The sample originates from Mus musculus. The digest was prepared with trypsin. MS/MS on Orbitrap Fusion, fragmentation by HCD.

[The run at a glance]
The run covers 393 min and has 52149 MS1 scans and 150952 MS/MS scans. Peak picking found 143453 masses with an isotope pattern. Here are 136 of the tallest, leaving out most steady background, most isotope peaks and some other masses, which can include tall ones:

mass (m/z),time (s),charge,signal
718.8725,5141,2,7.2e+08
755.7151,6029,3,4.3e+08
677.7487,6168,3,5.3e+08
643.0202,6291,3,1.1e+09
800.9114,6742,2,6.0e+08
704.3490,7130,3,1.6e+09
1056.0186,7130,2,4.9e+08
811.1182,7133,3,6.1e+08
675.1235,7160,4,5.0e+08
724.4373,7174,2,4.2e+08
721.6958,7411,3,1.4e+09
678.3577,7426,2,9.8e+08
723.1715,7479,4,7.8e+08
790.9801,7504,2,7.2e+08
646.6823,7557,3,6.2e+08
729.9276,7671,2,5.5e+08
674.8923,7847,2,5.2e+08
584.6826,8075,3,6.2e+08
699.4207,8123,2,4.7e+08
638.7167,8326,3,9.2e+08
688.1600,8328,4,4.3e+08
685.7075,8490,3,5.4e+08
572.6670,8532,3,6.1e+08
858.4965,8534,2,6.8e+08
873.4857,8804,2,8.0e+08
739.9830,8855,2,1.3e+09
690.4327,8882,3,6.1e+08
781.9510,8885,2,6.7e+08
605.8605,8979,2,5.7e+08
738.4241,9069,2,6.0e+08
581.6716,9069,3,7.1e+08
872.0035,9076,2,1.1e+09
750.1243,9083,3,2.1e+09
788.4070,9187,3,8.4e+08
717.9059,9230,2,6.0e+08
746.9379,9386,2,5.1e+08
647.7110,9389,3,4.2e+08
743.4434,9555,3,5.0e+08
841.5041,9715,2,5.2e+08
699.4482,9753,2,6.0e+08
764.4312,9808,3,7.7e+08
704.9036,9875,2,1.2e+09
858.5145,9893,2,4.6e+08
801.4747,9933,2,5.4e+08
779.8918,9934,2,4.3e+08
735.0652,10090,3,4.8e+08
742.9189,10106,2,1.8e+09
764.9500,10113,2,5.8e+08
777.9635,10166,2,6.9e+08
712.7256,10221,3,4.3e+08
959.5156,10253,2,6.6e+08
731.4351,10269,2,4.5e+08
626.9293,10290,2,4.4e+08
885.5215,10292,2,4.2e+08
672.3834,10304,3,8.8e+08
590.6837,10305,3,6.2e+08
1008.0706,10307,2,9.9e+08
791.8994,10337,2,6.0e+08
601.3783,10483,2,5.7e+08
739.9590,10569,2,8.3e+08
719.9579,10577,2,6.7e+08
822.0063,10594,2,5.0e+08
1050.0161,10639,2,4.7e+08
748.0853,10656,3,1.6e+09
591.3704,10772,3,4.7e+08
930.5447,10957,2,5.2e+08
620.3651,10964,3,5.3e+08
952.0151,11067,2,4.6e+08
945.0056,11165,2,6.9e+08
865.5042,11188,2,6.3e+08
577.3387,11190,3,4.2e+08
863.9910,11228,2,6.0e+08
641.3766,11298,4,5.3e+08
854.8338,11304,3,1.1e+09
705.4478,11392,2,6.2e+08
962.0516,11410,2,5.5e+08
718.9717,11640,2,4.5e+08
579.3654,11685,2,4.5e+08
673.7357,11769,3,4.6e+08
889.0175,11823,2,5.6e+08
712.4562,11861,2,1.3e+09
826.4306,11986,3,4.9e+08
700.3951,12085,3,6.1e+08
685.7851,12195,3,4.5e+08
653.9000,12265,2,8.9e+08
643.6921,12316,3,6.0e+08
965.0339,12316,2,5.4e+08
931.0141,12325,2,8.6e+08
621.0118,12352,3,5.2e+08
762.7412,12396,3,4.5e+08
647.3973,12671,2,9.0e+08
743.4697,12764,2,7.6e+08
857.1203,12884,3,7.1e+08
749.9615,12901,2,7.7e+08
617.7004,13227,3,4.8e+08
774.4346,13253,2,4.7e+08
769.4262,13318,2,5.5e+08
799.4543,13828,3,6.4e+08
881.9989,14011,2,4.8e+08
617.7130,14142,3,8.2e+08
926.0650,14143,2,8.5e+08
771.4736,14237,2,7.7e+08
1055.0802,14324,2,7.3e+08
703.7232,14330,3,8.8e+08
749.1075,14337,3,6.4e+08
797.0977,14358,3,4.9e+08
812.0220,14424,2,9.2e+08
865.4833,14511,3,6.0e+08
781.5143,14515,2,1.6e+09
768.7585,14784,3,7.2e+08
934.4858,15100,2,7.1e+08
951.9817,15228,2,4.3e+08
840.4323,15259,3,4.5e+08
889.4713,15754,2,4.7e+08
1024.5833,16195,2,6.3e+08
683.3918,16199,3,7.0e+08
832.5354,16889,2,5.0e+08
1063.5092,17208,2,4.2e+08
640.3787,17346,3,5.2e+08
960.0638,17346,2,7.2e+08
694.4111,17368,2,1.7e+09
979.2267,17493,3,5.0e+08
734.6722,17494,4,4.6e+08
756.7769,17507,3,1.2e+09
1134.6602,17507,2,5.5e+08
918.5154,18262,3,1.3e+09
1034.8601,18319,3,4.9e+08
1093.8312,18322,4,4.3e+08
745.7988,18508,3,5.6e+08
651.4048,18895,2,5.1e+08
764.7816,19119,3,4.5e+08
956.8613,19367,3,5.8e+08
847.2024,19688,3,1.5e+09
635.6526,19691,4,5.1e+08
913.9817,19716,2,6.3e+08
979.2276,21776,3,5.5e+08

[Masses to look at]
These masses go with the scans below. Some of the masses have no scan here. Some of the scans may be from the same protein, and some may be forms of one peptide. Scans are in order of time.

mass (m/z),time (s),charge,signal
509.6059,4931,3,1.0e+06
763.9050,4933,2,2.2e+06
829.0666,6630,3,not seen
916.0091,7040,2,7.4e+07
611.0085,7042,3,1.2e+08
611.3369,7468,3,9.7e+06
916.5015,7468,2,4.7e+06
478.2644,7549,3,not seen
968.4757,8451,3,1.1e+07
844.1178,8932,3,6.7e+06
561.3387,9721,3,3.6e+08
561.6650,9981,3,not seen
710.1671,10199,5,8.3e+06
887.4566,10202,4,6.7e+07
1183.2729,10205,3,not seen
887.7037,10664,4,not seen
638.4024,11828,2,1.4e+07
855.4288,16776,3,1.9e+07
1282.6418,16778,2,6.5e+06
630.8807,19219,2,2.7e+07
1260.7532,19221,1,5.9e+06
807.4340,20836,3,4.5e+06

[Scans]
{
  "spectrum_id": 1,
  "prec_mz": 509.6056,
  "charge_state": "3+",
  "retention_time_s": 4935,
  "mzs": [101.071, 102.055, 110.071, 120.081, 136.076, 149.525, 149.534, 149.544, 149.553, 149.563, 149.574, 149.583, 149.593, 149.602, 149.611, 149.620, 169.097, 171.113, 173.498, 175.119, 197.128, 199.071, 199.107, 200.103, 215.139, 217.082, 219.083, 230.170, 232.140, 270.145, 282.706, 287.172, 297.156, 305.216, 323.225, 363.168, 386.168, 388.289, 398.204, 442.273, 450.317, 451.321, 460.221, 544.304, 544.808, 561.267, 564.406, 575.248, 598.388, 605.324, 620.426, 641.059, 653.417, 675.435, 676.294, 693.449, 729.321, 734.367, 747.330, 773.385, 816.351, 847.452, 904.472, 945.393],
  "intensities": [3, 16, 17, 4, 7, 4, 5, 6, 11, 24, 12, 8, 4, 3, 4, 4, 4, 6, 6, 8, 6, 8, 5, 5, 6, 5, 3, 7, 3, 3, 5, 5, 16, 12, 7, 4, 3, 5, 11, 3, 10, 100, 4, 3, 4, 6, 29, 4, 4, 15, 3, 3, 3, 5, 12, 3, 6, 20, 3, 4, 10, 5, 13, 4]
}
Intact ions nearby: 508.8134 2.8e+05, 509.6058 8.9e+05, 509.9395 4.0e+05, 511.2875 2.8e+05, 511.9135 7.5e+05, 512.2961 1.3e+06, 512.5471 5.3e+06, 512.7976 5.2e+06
Top hit: TPAQYDASELK[+304.2071] 0.99
Source protein: Annexin A2 (Anxa2, P07356)
What each peak is: [(101.071, "immonium Q"), (102.055, "immonium E"), (136.076, "immonium Y"), (171.113, "a2"), (199.107, "b2"), (270.145, "b3"), (282.706, "y2^2"), (297.156, "internal-PAQ"), (305.216, "intact tag"), (363.168, "internal-AQY"), (398.204, "b4"), (451.321, "y1"), (460.221, "internal-PAQY"), (561.267, "b5"), (564.406, "y2"), (575.248, "internal-PAQYD"), (675.435, "y3-18"), (676.294, "b6"), (693.449, "y3"), (729.321, "b7-18"), (747.330, "b7"), (816.351, "b8-18"), (945.393, "b9-18")]

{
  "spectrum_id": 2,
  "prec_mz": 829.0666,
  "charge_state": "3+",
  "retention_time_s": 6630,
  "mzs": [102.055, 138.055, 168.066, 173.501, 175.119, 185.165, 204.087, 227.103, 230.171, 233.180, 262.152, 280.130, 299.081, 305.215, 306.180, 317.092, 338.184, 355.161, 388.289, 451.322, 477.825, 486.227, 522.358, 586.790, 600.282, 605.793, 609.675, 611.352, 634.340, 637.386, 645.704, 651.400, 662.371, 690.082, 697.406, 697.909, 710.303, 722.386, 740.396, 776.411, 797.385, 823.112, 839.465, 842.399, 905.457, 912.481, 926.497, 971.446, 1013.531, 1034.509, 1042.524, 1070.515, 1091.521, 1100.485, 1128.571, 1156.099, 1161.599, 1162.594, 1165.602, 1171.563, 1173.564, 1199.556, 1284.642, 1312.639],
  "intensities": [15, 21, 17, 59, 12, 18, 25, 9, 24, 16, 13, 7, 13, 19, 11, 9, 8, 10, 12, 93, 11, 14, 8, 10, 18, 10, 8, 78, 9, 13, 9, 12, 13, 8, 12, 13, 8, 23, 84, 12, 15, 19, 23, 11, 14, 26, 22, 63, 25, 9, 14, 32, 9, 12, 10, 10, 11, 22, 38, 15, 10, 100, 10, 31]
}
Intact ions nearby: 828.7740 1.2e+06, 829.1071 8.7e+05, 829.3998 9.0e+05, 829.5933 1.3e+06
Top hit: VLNDRDEEVELC[+57.0215]SSVEC[+57.0215]K[+304.2071] 0.99
Source protein: Clustered mitochondria protein homolog (Cluh, Q5SW19)
What each peak is: [(102.055, "immonium E"), (185.165, "a2"), (305.215, "intact tag"), (306.180, "y2^2"), (451.322, "y1"), (486.227, "b8^2"), (600.282, "b10^2"), (611.352, "y2"), (722.386, "y3-18"), (740.396, "y3"), (839.465, "y4"), (842.399, "b7"), (926.497, "y5"), (971.446, "b8"), (1013.531, "y6"), (1042.524, "a9"), (1070.515, "b9"), (1171.563, "a10"), (1173.564, "y7"), (1199.556, "b10"), (1284.642, "a11"), (1312.639, "b11")]

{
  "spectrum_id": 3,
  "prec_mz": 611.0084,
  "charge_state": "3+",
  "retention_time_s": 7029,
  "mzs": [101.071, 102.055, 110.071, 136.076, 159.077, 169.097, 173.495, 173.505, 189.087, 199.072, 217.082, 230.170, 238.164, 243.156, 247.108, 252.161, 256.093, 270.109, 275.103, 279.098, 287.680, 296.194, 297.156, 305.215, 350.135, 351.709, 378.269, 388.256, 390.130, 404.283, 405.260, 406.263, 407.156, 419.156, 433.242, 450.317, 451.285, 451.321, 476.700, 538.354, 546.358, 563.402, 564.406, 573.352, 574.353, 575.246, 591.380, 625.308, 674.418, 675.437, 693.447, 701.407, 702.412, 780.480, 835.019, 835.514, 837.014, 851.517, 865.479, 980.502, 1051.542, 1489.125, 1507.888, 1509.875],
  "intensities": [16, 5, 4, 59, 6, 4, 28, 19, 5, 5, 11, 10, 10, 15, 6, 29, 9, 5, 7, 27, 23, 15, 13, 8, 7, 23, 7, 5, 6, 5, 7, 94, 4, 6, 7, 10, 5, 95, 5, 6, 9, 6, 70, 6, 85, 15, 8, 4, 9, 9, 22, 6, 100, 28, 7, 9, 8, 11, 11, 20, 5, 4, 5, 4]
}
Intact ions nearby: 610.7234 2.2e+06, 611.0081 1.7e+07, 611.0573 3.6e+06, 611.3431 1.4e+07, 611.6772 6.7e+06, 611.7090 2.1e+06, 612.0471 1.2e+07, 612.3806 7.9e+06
Against scan 1, the neutral mass is about 304.21 Da heavier. The peaks in common include scan 1's y1, y2 and y3. Moved by the same mass: that scan's b3 to 574.353, b4 to 702.412, b5 to 865.479, b6 to 980.502, b7 to 1051.542.
Top hit: [+304.2071]-TPAQYDASELK[+304.2071] 0.99
Source protein: Annexin A2 (Anxa2, P07356)
What each peak is: [(101.071, "immonium Q"), (102.055, "immonium E"), (136.076, "immonium Y"), (159.077, "internal-AS"), (169.097, "internal-PA"), (189.087, "internal-SE-28"), (199.072, "internal-SE-18"), (217.082, "internal-SE"), (279.098, "internal-YD"), (297.156, "internal-PAQ"), (305.215, "intact tag"), (350.135, "internal-YDA"), (378.269, "a1"), (406.263, "b1"), (407.156, "internal-QYD"), (451.321, "y1"), (546.358, "a3"), (564.406, "y2"), (574.353, "b3"), (575.246, "internal-PAQYD"), (674.418, "a4"), (675.437, "y3-18"), (693.447, "y3"), (702.412, "b4"), (780.480, "y4"), (851.517, "y5"), (865.479, "b5"), (980.502, "b6"), (1051.542, "b7")]

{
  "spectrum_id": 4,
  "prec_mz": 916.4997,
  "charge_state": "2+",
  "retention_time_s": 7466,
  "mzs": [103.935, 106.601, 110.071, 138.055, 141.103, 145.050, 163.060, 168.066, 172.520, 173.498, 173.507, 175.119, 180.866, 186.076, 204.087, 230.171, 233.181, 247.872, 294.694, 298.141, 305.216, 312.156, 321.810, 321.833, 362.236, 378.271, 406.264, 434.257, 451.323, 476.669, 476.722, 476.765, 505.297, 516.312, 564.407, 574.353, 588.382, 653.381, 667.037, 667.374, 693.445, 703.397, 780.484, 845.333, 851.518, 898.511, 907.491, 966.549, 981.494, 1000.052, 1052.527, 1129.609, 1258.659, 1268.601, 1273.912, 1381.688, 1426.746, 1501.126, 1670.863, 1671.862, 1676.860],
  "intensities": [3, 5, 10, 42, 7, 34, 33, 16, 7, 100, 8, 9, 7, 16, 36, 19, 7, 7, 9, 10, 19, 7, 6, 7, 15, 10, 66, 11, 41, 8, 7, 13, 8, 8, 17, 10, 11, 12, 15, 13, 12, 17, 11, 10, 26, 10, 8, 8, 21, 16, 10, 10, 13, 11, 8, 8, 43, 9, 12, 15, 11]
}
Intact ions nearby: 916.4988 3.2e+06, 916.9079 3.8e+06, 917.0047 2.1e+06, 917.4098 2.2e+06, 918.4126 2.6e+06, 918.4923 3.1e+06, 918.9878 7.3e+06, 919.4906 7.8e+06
Compared with scan 3, this peptide measures about 0.98 Da heavier. Recurring here: scan 3's b1, b3, y1, y2, y3, y4 and y5. Shifted by that mass: that scan's b4 to 703.397, b6 to 981.494, b7 to 1052.527.
Top hit: [+304.2071]-TPAQ[+0.9840]YDASELK[+304.2071] 0.99
Source protein: Annexin A2 (Anxa2, P07356)
What each peak is: [(298.141, "internal-PAQ[+0.9840]"), (305.216, "intact tag"), (378.271, "a1"), (406.264, "b1"), (451.323, "y1"), (564.407, "y2"), (574.353, "b3"), (693.445, "y3"), (703.397, "b4"), (780.484, "y4"), (851.518, "y5"), (907.491, "precursor-18^2"), (966.549, "y6"), (981.494, "b6"), (1052.527, "b7"), (1129.609, "y7"), (1258.659, "y8"), (1268.601, "b9"), (1381.688, "b10"), (1426.746, "y10")]

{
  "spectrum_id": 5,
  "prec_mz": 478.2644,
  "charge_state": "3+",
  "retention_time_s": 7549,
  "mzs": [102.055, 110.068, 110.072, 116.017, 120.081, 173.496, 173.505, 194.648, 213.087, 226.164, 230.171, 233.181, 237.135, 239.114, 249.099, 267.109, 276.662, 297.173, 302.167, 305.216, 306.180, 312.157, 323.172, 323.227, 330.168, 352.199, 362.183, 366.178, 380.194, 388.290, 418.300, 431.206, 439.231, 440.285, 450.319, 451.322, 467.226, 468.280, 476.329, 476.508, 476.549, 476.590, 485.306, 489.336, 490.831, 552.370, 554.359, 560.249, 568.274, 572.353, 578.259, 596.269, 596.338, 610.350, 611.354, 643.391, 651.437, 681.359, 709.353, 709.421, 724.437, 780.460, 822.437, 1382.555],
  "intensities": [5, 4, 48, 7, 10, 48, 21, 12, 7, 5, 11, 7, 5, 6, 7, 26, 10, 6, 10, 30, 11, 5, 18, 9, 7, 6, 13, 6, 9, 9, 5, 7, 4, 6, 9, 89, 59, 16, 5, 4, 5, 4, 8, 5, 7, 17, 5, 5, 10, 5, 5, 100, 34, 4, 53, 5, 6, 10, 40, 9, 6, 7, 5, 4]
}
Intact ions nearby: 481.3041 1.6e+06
Top hit: [+42.0106]-STVHEILC[+57.0215]K[+304.2071] 0.99
Source protein: Annexin A2 (Anxa2, P07356)
What each peak is: [(102.055, "a1"), (110.072, "immonium H"), (213.087, "b2-18"), (226.164, "y1^2"), (237.135, "internal-VH"), (239.114, "internal-HE-28"), (249.099, "internal-HE-18"), (267.109, "internal-HE"), (305.216, "intact tag"), (306.180, "y2^2"), (312.157, "b3-18"), (330.168, "b3"), (362.183, "internal-HEI-18"), (366.178, "internal-VHE"), (380.194, "internal-HEI"), (439.231, "a4"), (451.322, "y1"), (467.226, "b4"), (568.274, "a5"), (578.259, "b5-18"), (596.269, "b5"), (611.354, "y2"), (681.359, "a6"), (709.353, "b6"), (724.437, "y3"), (822.437, "b7")]

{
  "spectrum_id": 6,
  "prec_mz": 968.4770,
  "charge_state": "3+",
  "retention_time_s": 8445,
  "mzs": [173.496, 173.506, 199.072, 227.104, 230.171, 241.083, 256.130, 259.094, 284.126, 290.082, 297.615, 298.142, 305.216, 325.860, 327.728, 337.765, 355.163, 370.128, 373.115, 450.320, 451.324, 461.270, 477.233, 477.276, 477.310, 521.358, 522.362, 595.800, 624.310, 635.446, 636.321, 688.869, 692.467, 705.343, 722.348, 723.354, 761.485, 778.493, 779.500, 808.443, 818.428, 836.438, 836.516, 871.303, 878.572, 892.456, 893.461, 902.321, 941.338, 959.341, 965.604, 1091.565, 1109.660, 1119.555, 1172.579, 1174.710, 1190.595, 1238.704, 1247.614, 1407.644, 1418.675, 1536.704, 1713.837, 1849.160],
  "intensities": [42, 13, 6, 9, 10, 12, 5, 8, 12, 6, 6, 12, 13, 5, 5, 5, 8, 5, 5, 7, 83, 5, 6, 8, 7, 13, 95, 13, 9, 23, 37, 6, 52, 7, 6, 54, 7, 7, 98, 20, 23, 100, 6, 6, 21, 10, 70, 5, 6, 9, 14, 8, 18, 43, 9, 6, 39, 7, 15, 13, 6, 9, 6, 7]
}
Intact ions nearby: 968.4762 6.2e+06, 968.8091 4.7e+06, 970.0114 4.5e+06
Top hit: [+304.2071]-SEDSIGPEAGC[+57.0215]EEEGSSVSGLAK[+304.2071] 0.99
Source protein: Clustered mitochondria protein homolog (Cluh, Q5SW19)
What each peak is: [(227.104, "internal-PE"), (241.083, "internal-EE-18"), (259.094, "internal-EE"), (284.126, "internal-GPE"), (290.082, "internal-C[+57.0215]E"), (298.142, "internal-PEA"), (305.216, "intact tag"), (355.163, "internal-GPEA"), (451.324, "y1"), (522.362, "y2"), (635.446, "y3"), (636.321, "b3"), (692.467, "y4"), (705.343, "b4-18"), (723.354, "b4"), (761.485, "y5-18"), (779.500, "y5"), (808.443, "a5"), (818.428, "b5-18"), (836.438, "b5"), (878.572, "y6"), (893.461, "b6"), (965.604, "y7"), (1091.565, "a8"), (1109.660, "y9"), (1119.555, "b8"), (1172.579, "b9-18"), (1190.595, "b9"), (1238.704, "y10"), (1247.614, "b10"), (1407.644, "b11"), (1536.704, "b12"), (1713.837, "y14")]

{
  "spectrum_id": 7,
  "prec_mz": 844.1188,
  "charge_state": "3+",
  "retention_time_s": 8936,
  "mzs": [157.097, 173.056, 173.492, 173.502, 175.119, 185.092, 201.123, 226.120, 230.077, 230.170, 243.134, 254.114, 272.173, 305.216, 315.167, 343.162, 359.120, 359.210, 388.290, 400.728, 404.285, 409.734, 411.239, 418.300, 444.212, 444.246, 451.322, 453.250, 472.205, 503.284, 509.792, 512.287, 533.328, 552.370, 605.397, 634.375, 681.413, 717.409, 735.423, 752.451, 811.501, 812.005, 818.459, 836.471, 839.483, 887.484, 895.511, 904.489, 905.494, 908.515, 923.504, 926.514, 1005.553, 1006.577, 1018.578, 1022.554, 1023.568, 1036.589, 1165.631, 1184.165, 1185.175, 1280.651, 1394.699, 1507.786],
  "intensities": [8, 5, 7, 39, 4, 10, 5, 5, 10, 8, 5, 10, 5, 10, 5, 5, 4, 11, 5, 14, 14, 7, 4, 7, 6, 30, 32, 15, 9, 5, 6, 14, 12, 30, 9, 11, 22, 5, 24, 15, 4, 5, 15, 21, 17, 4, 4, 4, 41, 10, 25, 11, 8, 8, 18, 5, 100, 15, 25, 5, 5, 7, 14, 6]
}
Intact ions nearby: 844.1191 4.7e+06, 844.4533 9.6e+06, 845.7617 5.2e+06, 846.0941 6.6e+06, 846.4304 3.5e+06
Top hit: [+304.2071]-VETTTSLEN[+0.9840]GGLPSSAETK[+304.2071] 0.98
Source protein: Clustered mitochondria protein homolog (Cluh, Q5SW19)
What each peak is: [(157.097, "internal-PS-28"), (173.056, "internal-N[+0.9840]G"), (185.092, "internal-PS"), (201.123, "internal-SL"), (230.077, "internal-N[+0.9840]GG"), (243.134, "internal-LE"), (305.216, "intact tag"), (343.162, "internal-N[+0.9840]GGL"), (359.120, "internal-EN[+0.9840]GG"), (404.285, "b1"), (411.239, "y5-18^2"), (451.322, "y1"), (472.205, "internal-PSSAE"), (503.284, "y7-18^2"), (512.287, "y7^2"), (533.328, "b2"), (552.370, "y2"), (634.375, "b3"), (681.413, "y3"), (717.409, "b4-18"), (735.423, "b4"), (752.451, "y4"), (818.459, "b5-18"), (836.471, "b5"), (839.483, "y5"), (895.511, "a6"), (905.494, "b6-18"), (923.504, "b6"), (926.514, "y6"), (1005.553, "y7-18"), (1018.578, "b7-18"), (1023.568, "y7"), (1036.589, "b7"), (1165.631, "b8"), (1280.651, "b9"), (1394.699, "b11"), (1507.786, "b12")]

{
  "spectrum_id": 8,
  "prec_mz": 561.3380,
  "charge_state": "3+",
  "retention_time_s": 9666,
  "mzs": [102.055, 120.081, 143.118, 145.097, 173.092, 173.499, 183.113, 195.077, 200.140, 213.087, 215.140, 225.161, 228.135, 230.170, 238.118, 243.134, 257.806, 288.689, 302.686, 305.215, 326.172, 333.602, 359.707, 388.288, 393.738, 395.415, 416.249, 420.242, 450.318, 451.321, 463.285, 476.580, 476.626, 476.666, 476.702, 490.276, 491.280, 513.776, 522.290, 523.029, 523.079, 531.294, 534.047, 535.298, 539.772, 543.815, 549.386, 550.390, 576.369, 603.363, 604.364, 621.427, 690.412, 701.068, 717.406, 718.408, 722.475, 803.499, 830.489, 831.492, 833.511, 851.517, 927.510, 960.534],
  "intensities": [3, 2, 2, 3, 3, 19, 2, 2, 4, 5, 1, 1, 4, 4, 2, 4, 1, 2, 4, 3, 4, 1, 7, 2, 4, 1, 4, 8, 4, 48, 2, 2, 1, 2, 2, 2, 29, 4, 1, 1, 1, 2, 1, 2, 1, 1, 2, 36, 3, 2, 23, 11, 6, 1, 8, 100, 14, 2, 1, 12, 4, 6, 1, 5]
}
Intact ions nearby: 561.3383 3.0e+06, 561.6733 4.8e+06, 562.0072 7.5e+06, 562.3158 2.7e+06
Top hit: [+304.2071]-DALNIETAVK[+304.2071] 0.99
Source protein: Annexin A2 (Anxa2, P07356)
What each peak is: [(102.055, "immonium E"), (145.097, "internal-TA-28"), (173.092, "internal-TA"), (200.140, "internal-LN-28"), (215.140, "internal-IE-28"), (228.135, "internal-LN"), (243.134, "internal-IE"), (305.215, "intact tag"), (420.242, "b1"), (451.321, "y1"), (463.285, "a2"), (491.280, "b2"), (550.390, "y2"), (576.369, "a3"), (604.364, "b3"), (621.427, "y3"), (690.412, "a4"), (718.408, "b4"), (722.475, "y4"), (803.499, "a5"), (831.492, "b5"), (833.511, "y5-18"), (851.517, "y5"), (960.534, "b6")]

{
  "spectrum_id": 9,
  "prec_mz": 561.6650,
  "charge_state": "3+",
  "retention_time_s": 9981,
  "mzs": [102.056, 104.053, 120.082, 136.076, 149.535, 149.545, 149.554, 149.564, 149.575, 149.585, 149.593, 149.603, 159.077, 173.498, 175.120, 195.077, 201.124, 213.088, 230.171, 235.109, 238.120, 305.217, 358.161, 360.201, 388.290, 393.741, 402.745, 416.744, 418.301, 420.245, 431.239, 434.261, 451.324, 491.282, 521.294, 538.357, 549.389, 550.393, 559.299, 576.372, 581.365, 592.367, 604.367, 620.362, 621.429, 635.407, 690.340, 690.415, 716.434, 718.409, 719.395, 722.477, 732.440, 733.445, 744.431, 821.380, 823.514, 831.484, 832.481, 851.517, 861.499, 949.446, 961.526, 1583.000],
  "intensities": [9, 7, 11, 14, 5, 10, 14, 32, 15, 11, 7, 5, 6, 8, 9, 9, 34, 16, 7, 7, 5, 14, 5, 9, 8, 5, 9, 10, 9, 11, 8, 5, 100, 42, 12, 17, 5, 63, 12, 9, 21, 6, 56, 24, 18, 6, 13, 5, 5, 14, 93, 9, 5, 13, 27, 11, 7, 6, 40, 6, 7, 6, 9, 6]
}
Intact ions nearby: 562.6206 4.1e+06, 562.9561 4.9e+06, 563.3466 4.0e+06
Relative to scan 8, the neutral mass is about 0.98 Da heavier. The peaks in common include that scan's b1, b2, b3, y1, y2, y3, y4 and y5. Moved by the same mass: that scan's b4 to 719.395, b5 to 832.481, b6 to 961.526.
Top hit: [+304.2071]-DALN[+0.9840]IETAVK[+304.2071] 0.99
Source protein: Annexin A2 (Anxa2, P07356)
What each peak is: [(102.056, "immonium E"), (305.217, "intact tag"), (358.161, "internal-N[+0.9840]IE"), (420.245, "b1"), (451.324, "y1"), (491.282, "b2"), (550.393, "y2"), (576.372, "a3"), (604.367, "b3"), (621.429, "y3"), (719.395, "b4"), (722.477, "y4"), (832.481, "b5"), (851.517, "y5"), (961.526, "b6")]

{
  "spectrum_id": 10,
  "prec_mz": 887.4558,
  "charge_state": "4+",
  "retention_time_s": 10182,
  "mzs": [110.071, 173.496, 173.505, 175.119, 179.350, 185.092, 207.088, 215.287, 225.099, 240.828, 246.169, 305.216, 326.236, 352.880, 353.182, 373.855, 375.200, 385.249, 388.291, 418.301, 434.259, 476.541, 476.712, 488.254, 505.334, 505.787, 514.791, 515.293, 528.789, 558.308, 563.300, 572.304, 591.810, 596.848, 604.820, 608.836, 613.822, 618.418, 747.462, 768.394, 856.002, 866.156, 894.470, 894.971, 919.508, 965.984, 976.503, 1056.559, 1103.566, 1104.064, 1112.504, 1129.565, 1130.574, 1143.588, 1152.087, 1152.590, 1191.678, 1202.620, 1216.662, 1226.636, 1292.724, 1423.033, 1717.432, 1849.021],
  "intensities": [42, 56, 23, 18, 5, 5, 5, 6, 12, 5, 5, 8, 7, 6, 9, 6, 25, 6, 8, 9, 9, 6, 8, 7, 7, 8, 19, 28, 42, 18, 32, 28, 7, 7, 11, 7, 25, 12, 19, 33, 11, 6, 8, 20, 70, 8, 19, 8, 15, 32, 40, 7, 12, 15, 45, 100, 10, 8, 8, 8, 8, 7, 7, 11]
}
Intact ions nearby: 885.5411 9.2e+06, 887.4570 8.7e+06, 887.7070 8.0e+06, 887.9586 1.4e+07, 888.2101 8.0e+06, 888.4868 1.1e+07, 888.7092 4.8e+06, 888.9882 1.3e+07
Top hit: [+304.2071]-LSLEGDHSTPPSAYGSVK[+304.2071]PYTNFDAER 0.99
Source protein: Annexin A2 (Anxa2, P07356)
What each peak is: [(110.071, "immonium H"), (175.119, "y1"), (185.092, "internal-PS"), (207.088, "internal-HS-18"), (225.099, "internal-HS"), (305.216, "intact tag"), (353.182, "internal-PPSA"), (375.200, "y3"), (418.301, "b1"), (505.334, "b2"), (528.789, "b7^2"), (563.300, "b8-18^2"), (572.304, "b8^2"), (613.822, "b9-18^2"), (618.418, "b3"), (747.462, "b4"), (768.394, "y18^3"), (894.470, "y13^2"), (919.508, "b6"), (1056.559, "b7"), (1103.566, "y17^2"), (1104.064, "y17^2 M+1"), (1112.504, "y9"), (1143.588, "b8"), (1152.087, "y18^2"), (1152.590, "y18^2 M+1"), (1202.620, "y19^2"), (1226.636, "b9-18")]

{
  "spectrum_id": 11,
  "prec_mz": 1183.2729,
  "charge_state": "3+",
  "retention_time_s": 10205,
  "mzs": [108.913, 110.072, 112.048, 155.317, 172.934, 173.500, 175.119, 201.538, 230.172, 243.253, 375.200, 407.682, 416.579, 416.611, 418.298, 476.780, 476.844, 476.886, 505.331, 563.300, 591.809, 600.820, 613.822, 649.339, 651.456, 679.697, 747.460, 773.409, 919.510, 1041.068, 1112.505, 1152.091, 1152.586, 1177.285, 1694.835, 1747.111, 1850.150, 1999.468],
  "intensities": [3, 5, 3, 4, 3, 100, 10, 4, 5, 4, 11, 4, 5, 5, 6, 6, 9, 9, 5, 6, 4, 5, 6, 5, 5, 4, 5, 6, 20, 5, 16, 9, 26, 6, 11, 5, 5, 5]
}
Top hit: [+304.2071]-LSLEGDHSTPPSAYGSVK[+304.2071]PYTNFDAER as its M+1 isotope 0.90
Source protein: Annexin A2 (Anxa2, P07356)
What each peak is: [(110.072, "immonium H"), (175.119, "y1"), (375.200, "y3"), (418.298, "b1"), (505.331, "b2"), (563.300, "b8-18^2"), (613.822, "b9-18^2"), (747.460, "b4"), (919.510, "b6"), (1112.505, "y9"), (1152.091, "y18^2"), (1152.586, "y18^2 M+1")]

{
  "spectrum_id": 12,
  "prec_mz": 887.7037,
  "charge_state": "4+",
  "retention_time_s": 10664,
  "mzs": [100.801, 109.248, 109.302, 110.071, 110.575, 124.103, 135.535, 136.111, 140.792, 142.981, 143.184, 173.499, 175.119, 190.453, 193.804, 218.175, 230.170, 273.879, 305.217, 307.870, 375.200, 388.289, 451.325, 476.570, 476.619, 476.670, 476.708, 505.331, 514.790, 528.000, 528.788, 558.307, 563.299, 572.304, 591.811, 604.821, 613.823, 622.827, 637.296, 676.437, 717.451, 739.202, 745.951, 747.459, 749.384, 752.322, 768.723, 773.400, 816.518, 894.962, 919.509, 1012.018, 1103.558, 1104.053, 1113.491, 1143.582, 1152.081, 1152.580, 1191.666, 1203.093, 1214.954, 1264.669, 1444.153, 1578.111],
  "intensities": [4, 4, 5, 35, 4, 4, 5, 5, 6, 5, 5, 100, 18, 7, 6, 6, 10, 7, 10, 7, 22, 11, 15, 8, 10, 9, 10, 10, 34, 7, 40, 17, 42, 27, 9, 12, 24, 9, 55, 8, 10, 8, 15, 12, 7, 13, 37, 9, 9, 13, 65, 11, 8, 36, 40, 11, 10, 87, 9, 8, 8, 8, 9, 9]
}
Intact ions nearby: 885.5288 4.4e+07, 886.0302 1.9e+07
Against scan 10, the neutral mass is about 0.99 Da heavier. Shared peaks include scan 10's b2, b4, b6, b7^2, b8^2, y1 and y3. Shifted by that mass, divided by the ion's charge: scan 10's y9 to 1113.491, y13^2 to 894.962, y17^2 to 1104.053, y18^2 to 1152.580, y18^3 to 768.723.
Top hit: [+304.2071]-LSLEGDHSTPPSAYGSVK[+304.2071]PYTN[+0.9840]FDAER 0.99
Source protein: Annexin A2 (Anxa2, P07356)
What each peak is: [(110.071, "immonium H"), (175.119, "y1"), (305.217, "intact tag"), (375.200, "y3"), (505.331, "b2"), (528.788, "b7^2"), (563.299, "b8-18^2"), (572.304, "b8^2"), (613.823, "b9-18^2"), (622.827, "b9^2"), (637.296, "y5"), (676.437, "internal-GSVK[+304.2071]"), (747.459, "b4"), (752.322, "y6"), (768.723, "y18^3"), (773.400, "y10^2"), (894.962, "y13^2"), (919.509, "b6"), (1012.018, "y15^2"), (1104.053, "y17^2"), (1113.491, "y9"), (1152.580, "y18^2")]

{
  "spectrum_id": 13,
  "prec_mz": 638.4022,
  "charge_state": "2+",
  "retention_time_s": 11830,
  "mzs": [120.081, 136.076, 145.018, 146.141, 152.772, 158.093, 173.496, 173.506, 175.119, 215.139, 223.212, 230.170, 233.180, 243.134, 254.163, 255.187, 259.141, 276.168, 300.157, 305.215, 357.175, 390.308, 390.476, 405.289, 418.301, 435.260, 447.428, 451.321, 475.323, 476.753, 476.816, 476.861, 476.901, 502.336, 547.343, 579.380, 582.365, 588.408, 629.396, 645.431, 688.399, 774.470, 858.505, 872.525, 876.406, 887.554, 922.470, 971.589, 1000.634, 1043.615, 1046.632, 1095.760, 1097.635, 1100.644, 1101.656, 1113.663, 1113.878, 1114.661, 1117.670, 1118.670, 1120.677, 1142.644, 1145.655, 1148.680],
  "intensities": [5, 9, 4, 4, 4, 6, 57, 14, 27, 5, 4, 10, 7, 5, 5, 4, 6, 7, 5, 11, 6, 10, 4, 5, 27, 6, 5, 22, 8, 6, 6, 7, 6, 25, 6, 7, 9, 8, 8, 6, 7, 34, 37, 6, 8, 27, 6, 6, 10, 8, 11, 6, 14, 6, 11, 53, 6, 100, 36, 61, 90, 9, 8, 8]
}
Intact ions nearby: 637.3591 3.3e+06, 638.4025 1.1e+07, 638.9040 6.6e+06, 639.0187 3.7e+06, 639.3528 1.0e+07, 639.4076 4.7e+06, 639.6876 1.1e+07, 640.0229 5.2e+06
Top hit: [+304.2071]-IGIGELITR 0.99
Source protein: Clustered mitochondria protein homolog (Cluh, Q5SW19)
What each peak is: [(158.093, "y1-17"), (175.119, "y1"), (259.141, "y2-17"), (276.168, "y2"), (300.157, "internal-IGE"), (305.215, "intact tag"), (357.175, "internal-GIGE"), (390.308, "a1"), (418.301, "b1"), (475.323, "b2"), (502.336, "y4"), (588.408, "b3"), (629.396, "precursor-18^2"), (645.431, "b4"), (688.399, "y6"), (774.470, "b5"), (858.505, "y8"), (887.554, "b6"), (1000.634, "b7")]

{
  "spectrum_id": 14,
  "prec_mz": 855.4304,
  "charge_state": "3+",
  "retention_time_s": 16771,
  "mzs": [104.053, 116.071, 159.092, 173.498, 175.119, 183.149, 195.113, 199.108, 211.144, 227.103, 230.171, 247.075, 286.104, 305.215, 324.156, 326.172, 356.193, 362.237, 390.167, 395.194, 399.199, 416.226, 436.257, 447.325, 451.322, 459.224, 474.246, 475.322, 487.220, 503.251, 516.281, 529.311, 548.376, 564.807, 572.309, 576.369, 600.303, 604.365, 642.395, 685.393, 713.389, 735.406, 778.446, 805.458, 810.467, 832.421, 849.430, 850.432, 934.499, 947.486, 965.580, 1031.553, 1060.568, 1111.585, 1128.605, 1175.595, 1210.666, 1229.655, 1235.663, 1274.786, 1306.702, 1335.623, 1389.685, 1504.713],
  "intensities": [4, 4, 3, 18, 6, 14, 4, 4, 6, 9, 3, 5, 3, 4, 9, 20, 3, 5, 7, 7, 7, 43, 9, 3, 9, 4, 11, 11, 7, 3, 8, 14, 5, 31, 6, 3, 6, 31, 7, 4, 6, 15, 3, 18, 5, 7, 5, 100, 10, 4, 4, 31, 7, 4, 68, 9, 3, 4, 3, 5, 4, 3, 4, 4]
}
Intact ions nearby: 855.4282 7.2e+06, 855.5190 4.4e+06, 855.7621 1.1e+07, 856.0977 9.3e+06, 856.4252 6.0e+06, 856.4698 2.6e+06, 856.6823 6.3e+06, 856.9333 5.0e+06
Top hit: [+304.2071]-GLEMDPIDC[+57.0215]TPPEYILPGSR 0.99
Source protein: Clustered mitochondria protein homolog (Cluh, Q5SW19)
What each peak is: [(104.053, "immonium M"), (175.119, "y1"), (183.149, "internal-PI-28"), (195.113, "internal-PP"), (199.108, "internal-TP"), (211.144, "internal-PI"), (227.103, "internal-PE"), (247.075, "internal-MD"), (305.215, "intact tag"), (324.156, "internal-PPE"), (326.172, "internal-DPI"), (362.237, "b1"), (390.167, "internal-PEY"), (399.199, "y4-17"), (416.226, "y4"), (447.325, "a2"), (475.322, "b2"), (487.220, "internal-PPEY"), (503.251, "internal-PEYI"), (516.281, "y9^2"), (529.311, "y5"), (564.807, "y10^2"), (576.369, "a3"), (600.303, "internal-PPEYI"), (604.365, "b3"), (642.395, "y6"), (713.389, "internal-PPEYIL"), (735.406, "b4"), (805.458, "y7"), (832.421, "b5-18"), (849.430, "precursor-18^3"), (850.432, "b5"), (934.499, "y8"), (947.486, "b6"), (1031.553, "y9"), (1060.568, "b7"), (1111.585, "y10-17"), (1128.605, "y10"), (1175.595, "b8"), (1229.655, "y11"), (1335.623, "b9"), (1389.685, "y12"), (1504.713, "y13")]

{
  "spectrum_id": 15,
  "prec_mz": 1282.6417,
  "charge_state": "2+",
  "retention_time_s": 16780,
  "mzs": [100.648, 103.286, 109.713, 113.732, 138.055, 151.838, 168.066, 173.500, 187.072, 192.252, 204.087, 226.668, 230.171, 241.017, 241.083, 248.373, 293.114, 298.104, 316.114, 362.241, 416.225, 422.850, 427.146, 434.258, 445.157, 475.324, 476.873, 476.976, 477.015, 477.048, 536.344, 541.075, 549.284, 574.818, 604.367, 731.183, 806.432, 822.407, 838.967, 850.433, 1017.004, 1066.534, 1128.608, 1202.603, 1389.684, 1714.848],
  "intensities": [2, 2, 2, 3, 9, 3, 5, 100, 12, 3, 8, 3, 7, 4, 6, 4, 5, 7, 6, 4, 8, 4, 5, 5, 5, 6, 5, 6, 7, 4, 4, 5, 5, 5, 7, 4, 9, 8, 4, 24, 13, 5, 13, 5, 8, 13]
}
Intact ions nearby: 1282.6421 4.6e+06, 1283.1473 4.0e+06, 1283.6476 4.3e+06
Same neutral mass as scan 14, in a different charge state and at about the same time. Recurring here: scan 14's b1, b2, b3, b5, y4, y10 and y12.
Top hit: [+304.2071]-GLEMDPIDC[+57.0215]TPPEYILPGSR 0.90
Source protein: Clustered mitochondria protein homolog (Cluh, Q5SW19)
What each peak is: [(362.241, "b1"), (416.225, "y4"), (475.324, "b2"), (604.367, "b3"), (850.433, "b5"), (1128.608, "y10"), (1389.684, "y12"), (1714.848, "y15")]

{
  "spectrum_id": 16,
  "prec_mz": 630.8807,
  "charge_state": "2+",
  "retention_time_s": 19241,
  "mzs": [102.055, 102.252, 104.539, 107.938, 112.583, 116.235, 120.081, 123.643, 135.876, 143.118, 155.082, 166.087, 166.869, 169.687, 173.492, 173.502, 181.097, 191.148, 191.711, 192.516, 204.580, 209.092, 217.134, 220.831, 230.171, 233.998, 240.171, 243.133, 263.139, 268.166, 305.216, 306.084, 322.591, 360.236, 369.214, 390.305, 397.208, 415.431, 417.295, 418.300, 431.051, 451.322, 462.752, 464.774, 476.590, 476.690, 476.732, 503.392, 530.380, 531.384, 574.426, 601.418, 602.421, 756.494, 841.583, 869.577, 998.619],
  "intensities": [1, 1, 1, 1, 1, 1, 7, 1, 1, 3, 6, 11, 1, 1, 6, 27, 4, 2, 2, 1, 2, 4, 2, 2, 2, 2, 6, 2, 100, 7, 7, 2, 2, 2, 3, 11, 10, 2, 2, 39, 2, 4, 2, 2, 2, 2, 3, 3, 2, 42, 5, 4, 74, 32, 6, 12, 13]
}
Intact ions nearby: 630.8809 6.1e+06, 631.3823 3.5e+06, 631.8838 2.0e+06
Top hit: [+304.2071]-ILAPGIEPF 0.99
Source protein: Clustered mitochondria protein homolog (Cluh, Q5SW19)
What each peak is: [(102.055, "immonium E"), (120.081, "immonium F"), (155.082, "internal-PG"), (166.087, "y1"), (243.133, "internal-IE"), (263.139, "y2"), (268.166, "internal-PGI"), (305.216, "intact tag"), (390.305, "a1"), (397.208, "internal-PGIE"), (418.300, "b1"), (503.392, "a2"), (531.384, "b2"), (574.426, "a3"), (602.421, "b3"), (756.494, "b5"), (841.583, "a6"), (869.577, "b6"), (998.619, "b7")]

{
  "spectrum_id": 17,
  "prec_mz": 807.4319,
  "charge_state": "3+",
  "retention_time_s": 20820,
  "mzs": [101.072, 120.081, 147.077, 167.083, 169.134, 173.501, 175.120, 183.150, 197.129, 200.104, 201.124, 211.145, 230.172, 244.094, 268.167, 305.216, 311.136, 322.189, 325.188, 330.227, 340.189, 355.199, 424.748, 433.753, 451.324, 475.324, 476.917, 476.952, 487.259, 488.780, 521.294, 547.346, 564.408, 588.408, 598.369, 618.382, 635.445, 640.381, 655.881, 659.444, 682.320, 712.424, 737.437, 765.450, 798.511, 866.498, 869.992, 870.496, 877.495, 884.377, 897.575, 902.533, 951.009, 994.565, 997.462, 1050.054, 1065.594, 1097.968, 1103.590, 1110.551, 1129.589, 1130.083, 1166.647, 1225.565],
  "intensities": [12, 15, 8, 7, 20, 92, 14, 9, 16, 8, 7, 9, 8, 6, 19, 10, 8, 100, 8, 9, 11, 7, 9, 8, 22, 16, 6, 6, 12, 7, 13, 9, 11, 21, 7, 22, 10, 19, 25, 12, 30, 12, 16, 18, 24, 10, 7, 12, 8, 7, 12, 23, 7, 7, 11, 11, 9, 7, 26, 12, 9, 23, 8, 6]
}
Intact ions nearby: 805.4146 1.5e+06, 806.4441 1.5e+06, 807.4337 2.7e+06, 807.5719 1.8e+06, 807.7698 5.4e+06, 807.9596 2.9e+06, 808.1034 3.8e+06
Top hit: [+304.2071]-TDLEK[+304.2071]DIISDTSGDFR 0.99
Source protein: Annexin A2 (Anxa2, P07356)
What each peak is: [(120.081, "immonium F"), (175.120, "y1"), (305.216, "intact tag"), (322.189, "y2"), (521.294, "b2"), (598.369, "b5^2"), (655.881, "b6^2"), (682.320, "y6"), (712.424, "b7^2"), (869.992, "b10^2"), (870.496, "b10^2 M+1"), (884.377, "y8"), (997.462, "y9"), (1050.054, "b14^2"), (1110.551, "y10"), (1225.565, "y11")]

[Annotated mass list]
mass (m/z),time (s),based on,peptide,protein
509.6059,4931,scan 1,TPAQYDASELK[+304.2071],Anxa2
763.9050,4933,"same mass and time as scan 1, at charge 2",TPAQYDASELK[+304.2071],Anxa2
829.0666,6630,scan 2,VLNDRDEEVELC[+57.0215]SSVEC[+57.0215]K[+304.2071],Cluh
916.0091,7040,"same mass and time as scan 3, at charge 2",[+304.2071]-TPAQYDASELK[+304.2071],Anxa2
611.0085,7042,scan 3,[+304.2071]-TPAQYDASELK[+304.2071],Anxa2
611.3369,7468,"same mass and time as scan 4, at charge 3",[+304.2071]-TPAQ[+0.9840]YDASELK[+304.2071],Anxa2
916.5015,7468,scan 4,[+304.2071]-TPAQ[+0.9840]YDASELK[+304.2071],Anxa2
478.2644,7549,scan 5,[+42.0106]-STVHEILC[+57.0215]K[+304.2071],Anxa2
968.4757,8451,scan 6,[+304.2071]-SEDSIGPEAGC[+57.0215]EEEGSSVSGLAK[+304.2071],Cluh
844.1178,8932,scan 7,[+304.2071]-VETTTSLEN[+0.9840]GGLPSSAETK[+304.2071],Cluh
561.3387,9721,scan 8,[+304.2071]-DALNIETAVK[+304.2071],Anxa2
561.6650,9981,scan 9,[+304.2071]-DALN[+0.9840]IETAVK[+304.2071],Anxa2
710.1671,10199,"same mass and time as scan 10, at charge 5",[+304.2071]-LSLEGDHSTPPSAYGSVK[+304.2071]PYTNFDAER,Anxa2
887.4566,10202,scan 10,[+304.2071]-LSLEGDHSTPPSAYGSVK[+304.2071]PYTNFDAER,Anxa2
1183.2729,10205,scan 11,[+304.2071]-LSLEGDHSTPPSAYGSVK[+304.2071]PYTNFDAER as its M+1 isotope,Anxa2
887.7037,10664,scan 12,[+304.2071]-LSLEGDHSTPPSAYGSVK[+304.2071]PYTN[+0.9840]FDAER,Anxa2
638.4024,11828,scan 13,[+304.2071]-IGIGELITR,Cluh
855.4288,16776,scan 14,[+304.2071]-GLEMDPIDC[+57.0215]TPPEYILPGSR,Cluh
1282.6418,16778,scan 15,[+304.2071]-GLEMDPIDC[+57.0215]TPPEYILPGSR,Cluh
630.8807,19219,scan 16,[+304.2071]-ILAPGIEPF,Cluh
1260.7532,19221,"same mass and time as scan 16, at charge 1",[+304.2071]-ILAPGIEPF,Cluh
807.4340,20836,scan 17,[+304.2071]-TDLEK[+304.2071]DIISDTSGDFR,Anxa2

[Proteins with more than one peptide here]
- Scans 1, 3, 4, 5, 8, 9, 10, 11, 12 and 17: 5 peptides of Annexin A2 (Anxa2, P07356). These scans cover residues 2-47, 105-115 and 153-168 of its 339 residues.
- Scans 2, 6, 7, 13, 14, 15 and 16: 6 peptides of Clustered mitochondria protein homolog (Cluh, Q5SW19). These scans cover residues 52-60, 176-195, 535-552, 636-677 and 813-821 of its 1315 residues.